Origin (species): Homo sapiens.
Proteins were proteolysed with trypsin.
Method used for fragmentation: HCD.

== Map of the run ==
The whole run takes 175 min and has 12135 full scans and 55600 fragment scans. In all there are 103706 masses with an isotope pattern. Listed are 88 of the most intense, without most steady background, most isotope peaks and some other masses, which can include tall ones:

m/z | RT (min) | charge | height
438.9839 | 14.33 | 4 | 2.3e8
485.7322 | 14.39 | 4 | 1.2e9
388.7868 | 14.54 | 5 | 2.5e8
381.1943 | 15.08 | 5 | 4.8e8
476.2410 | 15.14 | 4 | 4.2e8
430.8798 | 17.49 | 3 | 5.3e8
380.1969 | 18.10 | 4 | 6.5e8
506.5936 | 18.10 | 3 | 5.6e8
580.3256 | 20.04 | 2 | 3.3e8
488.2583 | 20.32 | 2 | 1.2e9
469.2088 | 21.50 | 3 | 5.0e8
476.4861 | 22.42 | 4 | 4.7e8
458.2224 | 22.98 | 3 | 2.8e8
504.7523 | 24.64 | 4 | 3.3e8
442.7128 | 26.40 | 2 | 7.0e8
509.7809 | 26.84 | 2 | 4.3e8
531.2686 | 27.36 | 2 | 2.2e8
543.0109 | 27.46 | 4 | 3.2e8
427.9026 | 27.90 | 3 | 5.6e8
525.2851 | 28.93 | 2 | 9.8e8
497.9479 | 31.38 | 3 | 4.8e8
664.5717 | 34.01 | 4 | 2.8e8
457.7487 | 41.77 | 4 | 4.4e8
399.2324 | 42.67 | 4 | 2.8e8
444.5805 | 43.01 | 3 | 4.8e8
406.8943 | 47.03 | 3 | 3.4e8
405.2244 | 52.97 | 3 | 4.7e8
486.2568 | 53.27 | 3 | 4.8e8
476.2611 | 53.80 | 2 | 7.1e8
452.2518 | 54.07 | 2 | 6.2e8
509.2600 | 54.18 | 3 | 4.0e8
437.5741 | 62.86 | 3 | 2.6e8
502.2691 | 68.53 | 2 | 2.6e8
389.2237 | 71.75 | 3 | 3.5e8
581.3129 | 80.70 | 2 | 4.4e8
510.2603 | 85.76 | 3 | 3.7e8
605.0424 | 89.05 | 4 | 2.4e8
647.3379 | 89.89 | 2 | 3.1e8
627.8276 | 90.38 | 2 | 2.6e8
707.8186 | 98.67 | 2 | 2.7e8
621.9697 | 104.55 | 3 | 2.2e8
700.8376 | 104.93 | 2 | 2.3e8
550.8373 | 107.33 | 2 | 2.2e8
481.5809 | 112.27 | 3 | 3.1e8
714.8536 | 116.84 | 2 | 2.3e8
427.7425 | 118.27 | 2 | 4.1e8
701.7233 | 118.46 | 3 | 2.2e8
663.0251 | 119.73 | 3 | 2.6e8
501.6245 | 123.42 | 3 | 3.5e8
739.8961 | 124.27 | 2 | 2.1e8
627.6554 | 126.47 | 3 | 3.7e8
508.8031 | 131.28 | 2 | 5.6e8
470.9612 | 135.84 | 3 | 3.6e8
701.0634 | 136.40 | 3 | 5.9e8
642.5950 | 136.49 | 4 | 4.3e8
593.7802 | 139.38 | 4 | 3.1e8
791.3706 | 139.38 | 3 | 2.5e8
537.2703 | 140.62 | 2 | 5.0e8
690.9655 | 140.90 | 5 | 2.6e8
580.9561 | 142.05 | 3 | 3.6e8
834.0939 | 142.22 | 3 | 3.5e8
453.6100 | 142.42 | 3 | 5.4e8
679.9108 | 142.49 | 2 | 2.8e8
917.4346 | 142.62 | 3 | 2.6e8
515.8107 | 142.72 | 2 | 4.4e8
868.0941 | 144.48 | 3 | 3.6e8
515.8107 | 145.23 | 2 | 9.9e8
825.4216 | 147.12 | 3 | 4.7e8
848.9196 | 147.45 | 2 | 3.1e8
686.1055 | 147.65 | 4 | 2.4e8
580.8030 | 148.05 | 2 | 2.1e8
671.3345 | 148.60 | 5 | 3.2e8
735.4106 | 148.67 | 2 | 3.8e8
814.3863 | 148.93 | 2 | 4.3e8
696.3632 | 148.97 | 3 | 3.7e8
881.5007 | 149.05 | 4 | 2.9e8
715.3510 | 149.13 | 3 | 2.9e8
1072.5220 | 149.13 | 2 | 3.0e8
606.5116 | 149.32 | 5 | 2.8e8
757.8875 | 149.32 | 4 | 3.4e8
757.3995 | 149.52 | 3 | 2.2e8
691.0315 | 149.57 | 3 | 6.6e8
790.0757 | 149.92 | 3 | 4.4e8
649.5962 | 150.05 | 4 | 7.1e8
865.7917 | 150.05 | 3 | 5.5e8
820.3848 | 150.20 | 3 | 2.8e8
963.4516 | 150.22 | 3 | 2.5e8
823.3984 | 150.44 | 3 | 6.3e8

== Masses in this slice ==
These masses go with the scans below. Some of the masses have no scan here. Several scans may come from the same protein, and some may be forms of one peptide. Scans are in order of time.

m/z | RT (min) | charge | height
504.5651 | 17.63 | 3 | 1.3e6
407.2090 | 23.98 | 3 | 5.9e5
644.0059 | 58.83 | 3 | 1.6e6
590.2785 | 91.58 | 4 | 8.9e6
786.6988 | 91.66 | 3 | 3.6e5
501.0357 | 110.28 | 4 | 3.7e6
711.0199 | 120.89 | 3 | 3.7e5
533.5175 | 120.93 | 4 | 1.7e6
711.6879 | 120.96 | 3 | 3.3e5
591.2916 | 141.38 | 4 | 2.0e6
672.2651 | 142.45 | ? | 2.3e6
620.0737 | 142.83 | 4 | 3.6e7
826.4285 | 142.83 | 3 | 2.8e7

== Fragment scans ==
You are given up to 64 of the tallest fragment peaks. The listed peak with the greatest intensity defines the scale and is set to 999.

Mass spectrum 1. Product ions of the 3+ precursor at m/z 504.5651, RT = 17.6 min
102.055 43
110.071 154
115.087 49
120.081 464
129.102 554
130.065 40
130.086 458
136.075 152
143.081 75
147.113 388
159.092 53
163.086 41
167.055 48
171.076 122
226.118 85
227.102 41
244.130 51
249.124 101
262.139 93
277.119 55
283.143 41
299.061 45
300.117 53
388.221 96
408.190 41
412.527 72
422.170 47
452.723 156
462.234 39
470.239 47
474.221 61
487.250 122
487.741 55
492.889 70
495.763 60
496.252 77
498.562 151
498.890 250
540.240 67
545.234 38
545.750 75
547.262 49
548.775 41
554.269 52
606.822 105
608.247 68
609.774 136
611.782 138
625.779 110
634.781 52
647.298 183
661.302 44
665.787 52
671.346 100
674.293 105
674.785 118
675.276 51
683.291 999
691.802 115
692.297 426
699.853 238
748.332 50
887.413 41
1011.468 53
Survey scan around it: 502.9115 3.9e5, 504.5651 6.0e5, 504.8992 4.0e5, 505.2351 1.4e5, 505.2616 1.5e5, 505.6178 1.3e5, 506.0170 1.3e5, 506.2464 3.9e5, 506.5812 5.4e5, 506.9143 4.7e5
Candidates:
1. FERGGNSRWC[+57.0215]DK	firm
Protein: ATP-dependent RNA helicase DDX3X (DDX3X, O00571)
Marked peaks: 102.055 [immonium E] | 120.081 [immonium F] | 129.102 [y1-H2O+] | 130.086 [y1-NH3+] | 147.113 [y1+] | 159.092 [immonium W] | 244.130 [y2-H2O+] | 249.124 [a2+] | 262.139 [y2+] | 277.119 [b2+] | 412.527 [y10+++] | 422.170 [y3+] | 452.723 [b8++] | 498.562 [parent-H2O+++] | 498.890 [parent-NH3+++] | 540.240 [y9++] | 547.262 [b5+] | 608.247 [y4+] | 609.774 [y10-NH3++] | 625.779 [b10++] | 661.302 [b6+] | 674.293 [b11-H2O++] | 674.785 [b11-NH3++] | 683.291 [b11++] | 748.332 [b7+] | 887.413 [b8-NH3+]

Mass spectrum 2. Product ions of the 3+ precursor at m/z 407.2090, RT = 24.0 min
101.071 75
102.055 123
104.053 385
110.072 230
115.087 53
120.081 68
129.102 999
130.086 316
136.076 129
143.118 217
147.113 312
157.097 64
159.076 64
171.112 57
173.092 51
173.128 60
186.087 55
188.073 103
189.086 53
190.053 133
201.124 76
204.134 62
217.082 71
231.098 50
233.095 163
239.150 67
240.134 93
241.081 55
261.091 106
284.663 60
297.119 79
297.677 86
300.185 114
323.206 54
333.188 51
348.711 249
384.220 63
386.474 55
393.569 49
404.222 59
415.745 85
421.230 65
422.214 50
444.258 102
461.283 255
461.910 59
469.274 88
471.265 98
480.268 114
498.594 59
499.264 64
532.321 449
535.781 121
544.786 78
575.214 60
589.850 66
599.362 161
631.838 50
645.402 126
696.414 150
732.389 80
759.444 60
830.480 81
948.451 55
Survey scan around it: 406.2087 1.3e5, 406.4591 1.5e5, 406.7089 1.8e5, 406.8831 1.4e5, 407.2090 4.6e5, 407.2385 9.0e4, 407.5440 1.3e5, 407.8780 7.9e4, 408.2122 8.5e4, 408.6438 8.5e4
Candidates:
1. MEEANLASRAK	firm
Protein: Splicing factor, arginine/serine-rich 19 (SCAF1, Q9H7N4)
Marked peaks: 102.055 [immonium E] | 104.053 [immonium M] | 129.102 [y1-H2O+] | 130.086 [y1-NH3+] | 147.113 [y1+] | 201.124 [y2-NH3+] | 233.095 [a2+] | 261.091 [b2+] | 323.206 [y6++] | 415.745 [y8++] | 444.258 [y4-NH3+] | 461.283 [y4+] | 471.265 [y9-H2O++] | 480.268 [y9++] | 532.321 [y5+] | 535.781 [y10-H2O++] | 544.786 [y10++] | 575.214 [b5+] | 645.402 [y6+] | 759.444 [y7+] | 830.480 [y8+]

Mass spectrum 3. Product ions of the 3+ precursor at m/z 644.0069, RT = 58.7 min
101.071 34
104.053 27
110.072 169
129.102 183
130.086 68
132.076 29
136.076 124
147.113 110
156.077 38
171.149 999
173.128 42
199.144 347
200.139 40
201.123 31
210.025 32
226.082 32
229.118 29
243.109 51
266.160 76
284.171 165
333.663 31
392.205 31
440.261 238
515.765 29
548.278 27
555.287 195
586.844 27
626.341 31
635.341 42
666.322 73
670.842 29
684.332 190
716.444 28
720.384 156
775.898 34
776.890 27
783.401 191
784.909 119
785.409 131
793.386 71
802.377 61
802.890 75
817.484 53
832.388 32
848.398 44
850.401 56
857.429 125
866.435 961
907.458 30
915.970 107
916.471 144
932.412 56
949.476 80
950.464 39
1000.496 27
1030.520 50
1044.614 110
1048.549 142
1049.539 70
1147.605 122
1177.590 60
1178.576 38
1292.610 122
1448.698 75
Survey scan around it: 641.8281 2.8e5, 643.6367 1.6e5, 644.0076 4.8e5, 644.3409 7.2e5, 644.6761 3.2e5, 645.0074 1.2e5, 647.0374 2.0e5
Candidates:
1. VVYEVRSGGTVVEN[+0.9840]GVHK	firm
Protein: Isoform 6 of PALM2-AKAP2 fusion protein (PALM2AKAP2, Q9Y2D5-8) (or a close relative)
Marked peaks: 110.072 [immonium H] | 129.102 [y1-H2O+] | 130.086 [y1-NH3+] | 136.076 [immonium Y] | 147.113 [y1+] | 171.149 [a2+] | 173.128 [TV-CO internal] | 199.144 [b2+] | 201.123 [TV internal] | 229.118 [EV internal] | 266.160 [y2-H2O+] | 284.171 [y2+] | 333.663 [y6-H2O++] | 392.205 [y7++] | 440.261 [y4+] | 515.765 [b10-H2O++] | 548.278 [YEVR internal] | 555.287 [y5+] | 666.322 [y6-H2O+] | 670.842 [y13++] | 684.332 [y6+] | 720.384 [y14++] | 775.898 [y15-H2O++] | 783.401 [y7+] | 784.909 [y15++] | 785.409 [y15++ iso1] | 857.429 [y16-H2O++] | 866.435 [y16++] | 907.458 [y17-NH3++] | 915.970 [y17++] | 916.471 [y17++ iso1] | 1030.520 [b10-H2O+] | 1048.549 [b10+] | 1147.605 [b11+]

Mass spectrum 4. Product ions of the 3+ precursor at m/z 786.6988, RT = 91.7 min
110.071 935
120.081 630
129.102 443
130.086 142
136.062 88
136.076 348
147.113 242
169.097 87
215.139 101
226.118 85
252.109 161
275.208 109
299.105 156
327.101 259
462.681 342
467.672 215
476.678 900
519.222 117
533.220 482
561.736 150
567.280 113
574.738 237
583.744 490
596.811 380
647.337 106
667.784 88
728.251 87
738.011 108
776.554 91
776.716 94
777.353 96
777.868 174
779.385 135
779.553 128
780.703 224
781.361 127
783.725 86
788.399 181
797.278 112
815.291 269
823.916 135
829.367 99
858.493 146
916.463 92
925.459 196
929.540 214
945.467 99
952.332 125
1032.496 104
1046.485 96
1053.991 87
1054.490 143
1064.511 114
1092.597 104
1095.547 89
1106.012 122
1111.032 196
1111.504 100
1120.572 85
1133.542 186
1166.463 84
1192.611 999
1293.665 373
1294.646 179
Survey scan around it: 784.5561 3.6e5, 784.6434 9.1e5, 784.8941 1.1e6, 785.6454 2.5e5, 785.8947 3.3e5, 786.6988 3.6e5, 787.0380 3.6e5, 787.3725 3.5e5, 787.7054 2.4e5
Candidates:
1. HNNC[+57.0215]MASHLTPAVYARLC[+57.0215]DK	firm
Protein: Creatine kinase U-type, mitochondrial (CKMT1A, P12532)
Marked peaks: 110.071 [immonium H] | 129.102 [y1-H2O+] | 130.086 [y1-NH3+] | 136.076 [immonium Y] | 147.113 [y1+] | 169.097 [PA internal] | 215.139 [LT internal] | 252.109 [b2+] | 467.672 [b8-H2O++] | 476.678 [b8++] | 533.220 [b9++] | 574.738 [b10-H2O++] | 583.744 [b10++] | 596.811 [y10++] | 647.337 [y11++] | 667.784 [b12++] | 728.251 [b6+] | 780.703 [parent-H2O+++] | 797.278 [b7-H2O+] | 815.291 [b7+] | 925.459 [y7+] | 952.332 [b8+] | 1053.991 [y18++] | 1054.490 [y18++ iso1] | 1095.547 [y9+] | 1111.032 [y19++] | 1166.463 [b10+] | 1192.611 [y10+] | 1293.665 [y11+]

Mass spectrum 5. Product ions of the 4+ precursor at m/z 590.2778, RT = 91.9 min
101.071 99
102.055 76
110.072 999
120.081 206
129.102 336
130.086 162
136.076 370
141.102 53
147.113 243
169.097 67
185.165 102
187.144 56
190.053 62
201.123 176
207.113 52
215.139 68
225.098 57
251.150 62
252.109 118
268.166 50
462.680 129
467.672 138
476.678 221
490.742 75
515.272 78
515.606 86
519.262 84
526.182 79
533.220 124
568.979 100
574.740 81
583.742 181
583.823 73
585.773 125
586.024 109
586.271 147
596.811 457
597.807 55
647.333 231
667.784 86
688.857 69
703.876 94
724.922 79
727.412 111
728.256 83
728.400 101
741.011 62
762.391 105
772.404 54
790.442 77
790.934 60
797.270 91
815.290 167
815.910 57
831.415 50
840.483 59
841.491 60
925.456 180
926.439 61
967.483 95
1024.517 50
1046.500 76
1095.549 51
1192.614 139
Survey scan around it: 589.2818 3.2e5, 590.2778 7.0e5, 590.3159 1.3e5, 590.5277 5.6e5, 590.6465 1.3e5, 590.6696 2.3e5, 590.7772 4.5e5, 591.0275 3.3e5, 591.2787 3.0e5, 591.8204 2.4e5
The same neutral mass as scan 4, in a different charge state and at about the same time. Shared peaks include that scan's b10++, b12++, y1+, y7+, y9+, y10+, y10++ and y11++.
Candidates:
1. HNNC[+57.0215]MASHLTPAVYARLC[+57.0215]DK	firm
Protein: Creatine kinase U-type, mitochondrial (CKMT1A, P12532)
Marked peaks: 110.072 [immonium H] | 129.102 [y1-H2O+] | 130.086 [y1-NH3+] | 136.076 [immonium Y] | 141.102 [PA-CO internal] | 147.113 [y1+] | 169.097 [PA internal] | 187.144 [LT-CO internal] | 215.139 [LT internal] | 225.098 [SH internal] | 251.150 [HL internal] | 252.109 [b2+] | 268.166 [PAV internal] | 467.672 [b8-H2O++] | 476.678 [b8++] | 515.272 [y13+++] | 515.606 [y13+++ iso1] | 526.182 [b4+] | 533.220 [b9++] | 574.740 [b10-H2O++] | 583.742 [b10++] | 585.773 [parent-H2O++++] | 586.024 [parent-NH3++++] | 586.271 [parent-NH3++++ iso1] | 596.811 [y10++] | 647.333 [y11++] | 667.784 [b12++] | 703.876 [y12++] | 728.256 [b6+] | 741.011 [y19+++] | 762.391 [y6+] | 772.404 [y13++] | 797.270 [b7-H2O+] | 815.290 [b7+] | 815.910 [y14++] | 925.456 [y7+] | 1024.517 [y8+] | 1095.549 [y9+] | 1192.614 [y10+]

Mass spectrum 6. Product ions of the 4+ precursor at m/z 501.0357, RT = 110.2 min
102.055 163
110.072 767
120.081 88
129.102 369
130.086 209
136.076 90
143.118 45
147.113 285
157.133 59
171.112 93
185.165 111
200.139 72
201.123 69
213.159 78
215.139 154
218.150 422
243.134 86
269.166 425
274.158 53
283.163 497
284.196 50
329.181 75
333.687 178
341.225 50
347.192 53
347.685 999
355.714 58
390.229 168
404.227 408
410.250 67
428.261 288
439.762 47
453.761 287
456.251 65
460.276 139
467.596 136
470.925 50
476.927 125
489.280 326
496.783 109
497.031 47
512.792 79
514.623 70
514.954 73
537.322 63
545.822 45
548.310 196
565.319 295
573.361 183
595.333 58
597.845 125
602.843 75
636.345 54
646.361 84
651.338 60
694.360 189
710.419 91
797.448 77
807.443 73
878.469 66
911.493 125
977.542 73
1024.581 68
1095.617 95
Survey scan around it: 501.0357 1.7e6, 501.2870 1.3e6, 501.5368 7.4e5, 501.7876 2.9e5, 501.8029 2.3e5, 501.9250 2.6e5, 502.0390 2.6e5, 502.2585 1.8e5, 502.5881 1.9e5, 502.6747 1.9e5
Candidates:
1. RALSHEIVALNSHLLEAK	firm
Protein: Brain-enriched guanylate kinase-associated protein (BEGAIN, Q9BUH8)
Marked peaks: 102.055 [immonium E] | 110.072 [immonium H] | 129.102 [y1-H2O+] | 130.086 [y1-NH3+] | 143.118 [VA-CO internal] | 147.113 [y1+] | 171.112 [VA internal] | 185.165 [IV-CO internal] | 200.139 [y2-H2O+] | 201.123 [y2-NH3+] | 213.159 [IV internal] | 215.139 [EI-CO internal] | 218.150 [y2+] | 243.134 [EI internal] | 274.158 [b5-H2O++] | 283.163 [b5++] | 284.196 [IVA internal] | 329.181 [y3-H2O+] | 347.192 [y3+] | 347.685 [b6++] | 355.714 [y6++] | 404.227 [b7++] | 410.250 [b4-H2O+] | 428.261 [b4+] | 453.761 [b8++] | 456.251 [y8++] | 460.276 [y4+] | 476.927 [b13+++] | 489.280 [b9++] | 496.783 [parent-NH3++++] | 497.031 [parent-NH3++++ iso1] | 512.792 [y9++] | 514.623 [b14+++] | 514.954 [b14+++ iso1] | 537.322 [a5+] | 545.822 [b10++] | 548.310 [y10++] | 565.319 [b5+] | 573.361 [y5+] | 595.333 [b16+++] | 597.845 [y11++] | 602.843 [b11++] | 646.361 [b12++] | 694.360 [b6+] | 710.419 [y6+] | 797.448 [y7+] | 807.443 [b7+] | 911.493 [y8+] | 977.542 [b9+] | 1024.581 [y9+] | 1095.617 [y10+]

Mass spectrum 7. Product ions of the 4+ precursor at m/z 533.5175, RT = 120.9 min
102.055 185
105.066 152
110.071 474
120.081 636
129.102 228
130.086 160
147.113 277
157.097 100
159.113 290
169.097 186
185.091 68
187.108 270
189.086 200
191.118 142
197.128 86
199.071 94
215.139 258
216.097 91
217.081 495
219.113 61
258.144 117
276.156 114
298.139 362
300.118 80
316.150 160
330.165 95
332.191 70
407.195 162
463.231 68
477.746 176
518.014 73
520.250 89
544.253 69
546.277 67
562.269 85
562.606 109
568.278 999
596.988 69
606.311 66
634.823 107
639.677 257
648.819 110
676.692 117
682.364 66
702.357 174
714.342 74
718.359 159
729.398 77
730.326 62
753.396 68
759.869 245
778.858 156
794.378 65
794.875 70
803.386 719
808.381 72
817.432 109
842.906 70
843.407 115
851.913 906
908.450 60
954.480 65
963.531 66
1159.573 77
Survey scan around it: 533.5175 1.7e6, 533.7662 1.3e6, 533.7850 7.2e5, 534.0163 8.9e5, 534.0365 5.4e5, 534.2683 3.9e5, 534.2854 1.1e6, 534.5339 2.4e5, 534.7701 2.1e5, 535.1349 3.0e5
Candidates:
1. VSELPSDFQERVSLHMEK	firm
Protein: Brain-enriched guanylate kinase-associated protein (BEGAIN, Q9BUH8)
Marked peaks: 102.055 [immonium E] | 110.071 [immonium H] | 120.081 [immonium F] | 129.102 [y1-H2O+] | 130.086 [y1-NH3+] | 147.113 [y1+] | 157.097 [PS-CO internal] | 159.113 [a2+] | 169.097 [b2-H2O+] | 185.091 [PS internal] | 187.108 [b2+] | 189.086 [SE-CO internal] | 199.071 [SE-H2O internal] | 217.081 [SE internal] | 258.144 [y2-H2O+] | 276.156 [y2+] | 298.139 [b3-H2O+] | 300.118 [PSD internal] | 316.150 [b3+] | 330.165 [SEL internal] | 407.195 [y3+] | 544.253 [y4+] | 568.278 [y14+++] | 702.357 [y11++] | 759.869 [y12++] | 794.378 [y13-H2O++] | 794.875 [y13-NH3++] | 803.386 [y13++] | 842.906 [y14-H2O++] | 843.407 [y14-NH3++] | 851.913 [y14++] | 908.450 [y15++]

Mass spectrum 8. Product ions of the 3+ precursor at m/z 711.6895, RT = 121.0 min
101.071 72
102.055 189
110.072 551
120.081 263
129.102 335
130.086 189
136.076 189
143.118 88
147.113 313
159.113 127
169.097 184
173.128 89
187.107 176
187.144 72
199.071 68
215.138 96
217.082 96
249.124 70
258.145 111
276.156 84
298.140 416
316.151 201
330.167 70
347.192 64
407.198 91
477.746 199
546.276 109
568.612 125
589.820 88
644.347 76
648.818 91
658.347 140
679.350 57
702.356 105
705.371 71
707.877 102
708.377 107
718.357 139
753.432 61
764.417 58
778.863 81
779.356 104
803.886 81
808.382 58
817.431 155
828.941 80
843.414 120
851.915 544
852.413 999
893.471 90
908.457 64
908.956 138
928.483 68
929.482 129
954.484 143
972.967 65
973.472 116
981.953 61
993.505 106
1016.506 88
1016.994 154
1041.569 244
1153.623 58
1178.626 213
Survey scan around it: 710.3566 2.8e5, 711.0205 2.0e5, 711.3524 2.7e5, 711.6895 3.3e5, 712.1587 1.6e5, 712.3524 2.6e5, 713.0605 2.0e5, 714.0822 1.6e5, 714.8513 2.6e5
Candidates:
1. VSELPSDFQERVSLHMEK via the M+2 peak	good
Protein: Brain-enriched guanylate kinase-associated protein (BEGAIN, Q9BUH8)
Marked peaks: 101.071 [immonium Q] | 102.055 [immonium E] | 110.072 [immonium H] | 120.081 [immonium F] | 129.102 [y1-H2O+] | 130.086 [y1-NH3+] | 147.113 [y1+] | 159.113 [a2+] | 169.097 [b2-H2O+] | 187.107 [b2+] | 258.145 [y2-H2O+] | 276.156 [y2+] | 298.140 [b3-H2O+] | 316.151 [b3+] | 330.167 [SEL internal] | 407.198 [y3+] | 702.356 [y11++] | 851.915 [y14++] | 852.413 [y14++ iso1] | 908.457 [y15++] | 908.956 [y15++ iso1] | 972.967 [y16++] | 973.472 [y16++ iso1] | 1016.506 [y17++]

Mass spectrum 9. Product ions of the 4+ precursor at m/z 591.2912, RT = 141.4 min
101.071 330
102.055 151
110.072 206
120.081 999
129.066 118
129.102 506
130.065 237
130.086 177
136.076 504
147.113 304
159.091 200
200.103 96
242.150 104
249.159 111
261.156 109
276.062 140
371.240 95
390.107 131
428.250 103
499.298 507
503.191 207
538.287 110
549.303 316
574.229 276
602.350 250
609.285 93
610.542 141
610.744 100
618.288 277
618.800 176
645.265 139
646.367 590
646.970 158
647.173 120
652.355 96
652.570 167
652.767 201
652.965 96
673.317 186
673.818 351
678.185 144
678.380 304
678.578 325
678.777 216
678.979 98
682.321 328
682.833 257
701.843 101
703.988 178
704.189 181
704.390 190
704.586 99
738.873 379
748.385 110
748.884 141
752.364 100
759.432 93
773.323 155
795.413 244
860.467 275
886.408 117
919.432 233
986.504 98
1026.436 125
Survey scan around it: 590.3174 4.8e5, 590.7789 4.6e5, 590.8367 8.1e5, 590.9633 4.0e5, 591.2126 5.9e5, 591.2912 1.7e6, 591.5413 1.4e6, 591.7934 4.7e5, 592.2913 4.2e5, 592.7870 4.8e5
Candidates:
1. DC[+57.0215]NLAAQLLQC[+57.0215]SQTYGRVHK	firm
Protein: Brain-enriched guanylate kinase-associated protein (BEGAIN, Q9BUH8)
Marked peaks: 101.071 [immonium Q] | 110.072 [immonium H] | 129.102 [y1-H2O+] | 130.086 [y1-NH3+] | 136.076 [immonium Y] | 147.113 [y1+] | 276.062 [b2+] | 390.107 [b3+] | 503.191 [b4+] | 538.287 [y9++] | 574.229 [b5+] | 645.265 [b6+] | 673.818 [y11-NH3++] | 738.873 [y12++] | 759.432 [y6+] | 773.323 [b7+] | 795.413 [y13++] | 860.467 [y7+] | 886.408 [b8+]

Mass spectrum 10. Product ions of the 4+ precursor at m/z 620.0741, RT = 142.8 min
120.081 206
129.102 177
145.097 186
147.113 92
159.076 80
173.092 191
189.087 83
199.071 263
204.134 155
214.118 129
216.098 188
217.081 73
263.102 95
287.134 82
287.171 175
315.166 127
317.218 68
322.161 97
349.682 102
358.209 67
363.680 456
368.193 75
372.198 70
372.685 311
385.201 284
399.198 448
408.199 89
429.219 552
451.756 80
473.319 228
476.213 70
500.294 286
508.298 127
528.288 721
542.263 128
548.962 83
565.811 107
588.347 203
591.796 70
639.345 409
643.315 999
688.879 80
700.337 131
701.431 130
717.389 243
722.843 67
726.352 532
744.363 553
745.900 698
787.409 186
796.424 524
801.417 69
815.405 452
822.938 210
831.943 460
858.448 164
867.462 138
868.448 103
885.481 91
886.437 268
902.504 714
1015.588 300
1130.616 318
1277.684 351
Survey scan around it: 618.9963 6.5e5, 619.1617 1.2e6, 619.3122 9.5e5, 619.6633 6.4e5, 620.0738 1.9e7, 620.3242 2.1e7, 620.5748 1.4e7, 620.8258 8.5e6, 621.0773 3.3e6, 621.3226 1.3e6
Candidates:
1. RGTGGVDTAATGGVFDISNLDRLGK	firm
Protein: Creatine kinase U-type, mitochondrial (CKMT1A, P12532)
Marked peaks: 120.081 [immonium F] | 129.102 [y1-H2O+] | 145.097 [TA-CO internal] | 147.113 [y1+] | 159.076 [GT internal] | 173.092 [TA internal] | 189.087 [DT-CO internal] | 199.071 [DT-H2O internal] | 204.134 [y2+] | 214.118 [GGV internal] | 216.098 [GTG internal] | 217.081 [DT internal] | 263.102 [FD internal] | 287.134 [ATGG internal] | 315.166 [ISN internal] | 317.218 [y3+] | 322.161 [b7++] | 363.680 [b8-H2O++] | 372.198 [b4+] | 372.685 [b8++] | 399.198 [b9-H2O++] | 408.199 [b9++] | 429.219 [b5+] | 451.756 [y8++] | 473.319 [y4+] | 500.294 [a6+] | 508.298 [y9++] | 528.288 [b6+] | 542.263 [b13-H2O++] | 565.811 [y10++] | 588.347 [y5+] | 591.796 [b14-H2O++] | 639.345 [y11++] | 643.315 [b7+] | 688.879 [y12++] | 701.431 [y6+] | 717.389 [y13++] | 722.843 [b16-H2O++] | 726.352 [b8-H2O+] | 744.363 [b8+] | 745.900 [y14++] | 787.409 [a9+] | 796.424 [y15++] | 815.405 [b9+] | 822.938 [y16-H2O++] | 831.943 [y16++] | 858.448 [y17-H2O++] | 867.462 [y17++] | 885.481 [y8-NH3+] | 886.437 [b10+] | 902.504 [y8+] | 1015.588 [y9+] | 1130.616 [y10+] | 1277.684 [y11+]

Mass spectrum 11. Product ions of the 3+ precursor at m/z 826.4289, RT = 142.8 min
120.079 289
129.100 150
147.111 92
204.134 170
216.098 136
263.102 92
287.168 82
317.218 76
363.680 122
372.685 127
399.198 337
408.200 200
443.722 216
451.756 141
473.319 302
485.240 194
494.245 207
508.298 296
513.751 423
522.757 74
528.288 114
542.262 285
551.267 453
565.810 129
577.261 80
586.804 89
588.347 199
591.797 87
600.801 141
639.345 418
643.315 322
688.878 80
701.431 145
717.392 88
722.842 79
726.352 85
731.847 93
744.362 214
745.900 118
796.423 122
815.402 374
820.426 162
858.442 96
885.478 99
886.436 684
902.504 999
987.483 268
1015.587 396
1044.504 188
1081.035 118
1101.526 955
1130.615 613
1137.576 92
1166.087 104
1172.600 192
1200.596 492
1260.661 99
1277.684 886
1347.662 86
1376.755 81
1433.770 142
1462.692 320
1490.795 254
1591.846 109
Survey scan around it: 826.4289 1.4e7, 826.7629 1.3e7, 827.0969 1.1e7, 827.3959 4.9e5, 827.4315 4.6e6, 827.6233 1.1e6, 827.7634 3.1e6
The same neutral mass as scan 10, in a different charge state and at about the same time. Shared peaks include that scan's y10+, y10++, y11+, y11++, y12++, y13++, y14++ and y15++.
Candidates:
1. RGTGGVDTAATGGVFDISNLDRLGK	firm
Protein: Creatine kinase U-type, mitochondrial (CKMT1A, P12532)
Marked peaks: 120.079 [immonium F] | 129.100 [y1-H2O+] | 147.111 [y1+] | 204.134 [y2+] | 216.098 [GTG internal] | 263.102 [FD internal] | 317.218 [y3+] | 363.680 [b8-H2O++] | 372.685 [b8++] | 399.198 [b9-H2O++] | 408.200 [b9++] | 443.722 [b10++] | 451.756 [y8++] | 473.319 [y4+] | 485.240 [b11-H2O++] | 494.245 [b11++] | 508.298 [y9++] | 513.751 [b12-H2O++] | 522.757 [b12++] | 528.288 [b6+] | 542.262 [b13-H2O++] | 551.267 [b13++] | 565.810 [y10++] | 588.347 [y5+] | 591.797 [b14-H2O++] | 600.801 [b14++] | 639.345 [y11++] | 643.315 [b7+] | 688.878 [y12++] | 701.431 [y6+] | 717.392 [y13++] | 722.842 [b16-H2O++] | 726.352 [b8-H2O+] | 731.847 [b16++] | 744.362 [b8+] | 745.900 [y14++] | 796.423 [y15++] | 815.402 [b9+] | 820.426 [parent-H2O+++] | 858.442 [a10+] | 885.478 [y8-NH3+] | 886.436 [b10+] | 902.504 [y8+] | 987.483 [b11+] | 1015.587 [y9+] | 1044.504 [b12+] | 1081.035 [b22++] | 1101.526 [b13+] | 1130.615 [y10+] | 1137.576 [b23++] | 1166.087 [b24++] | 1172.600 [a14+] | 1200.596 [b14+] | 1260.661 [y11-NH3+] | 1277.684 [y11+] | 1347.662 [b15+] | 1376.755 [y12+] | 1433.770 [y13+] | 1462.692 [b16+] | 1490.795 [y14+] | 1591.846 [y15+]

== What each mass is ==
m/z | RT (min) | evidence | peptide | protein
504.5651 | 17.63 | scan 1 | FERGGNSRWC[+57.0215]DK | DDX3X
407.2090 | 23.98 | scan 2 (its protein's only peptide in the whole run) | MEEANLASRAK | SCAF1 (rests on one peptide)
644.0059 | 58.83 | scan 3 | VVYEVRSGGTVVEN[+0.9840]GVHK | PALM2AKAP2 (or a close relative)
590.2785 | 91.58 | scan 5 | HNNC[+57.0215]MASHLTPAVYARLC[+57.0215]DK | CKMT1A
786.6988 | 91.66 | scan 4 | HNNC[+57.0215]MASHLTPAVYARLC[+57.0215]DK | CKMT1A
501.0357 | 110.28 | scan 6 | RALSHEIVALNSHLLEAK | BEGAIN
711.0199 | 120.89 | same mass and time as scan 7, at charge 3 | VSELPSDFQERVSLHMEK | BEGAIN
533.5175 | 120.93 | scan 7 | VSELPSDFQERVSLHMEK | BEGAIN
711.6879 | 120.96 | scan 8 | VSELPSDFQERVSLHMEK via the M+2 peak | BEGAIN
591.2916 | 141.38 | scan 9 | DC[+57.0215]NLAAQLLQC[+57.0215]SQTYGRVHK | BEGAIN
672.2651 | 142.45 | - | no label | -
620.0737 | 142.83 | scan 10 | RGTGGVDTAATGGVFDISNLDRLGK | CKMT1A
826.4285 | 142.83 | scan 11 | RGTGGVDTAATGGVFDISNLDRLGK | CKMT1A

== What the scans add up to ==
- Scans 4, 5, 10 and 11: 2 peptides of Creatine kinase U-type, mitochondrial (CKMT1A, P12532). These scans cover residues 59-78 and 353-377 of its 417 residues.
- Scans 6, 7, 8 and 9: 3 peptides of Brain-enriched guanylate kinase-associated protein (BEGAIN, Q9BUH8). These scans cover residues 90-107 and 123-160 of its 593 residues.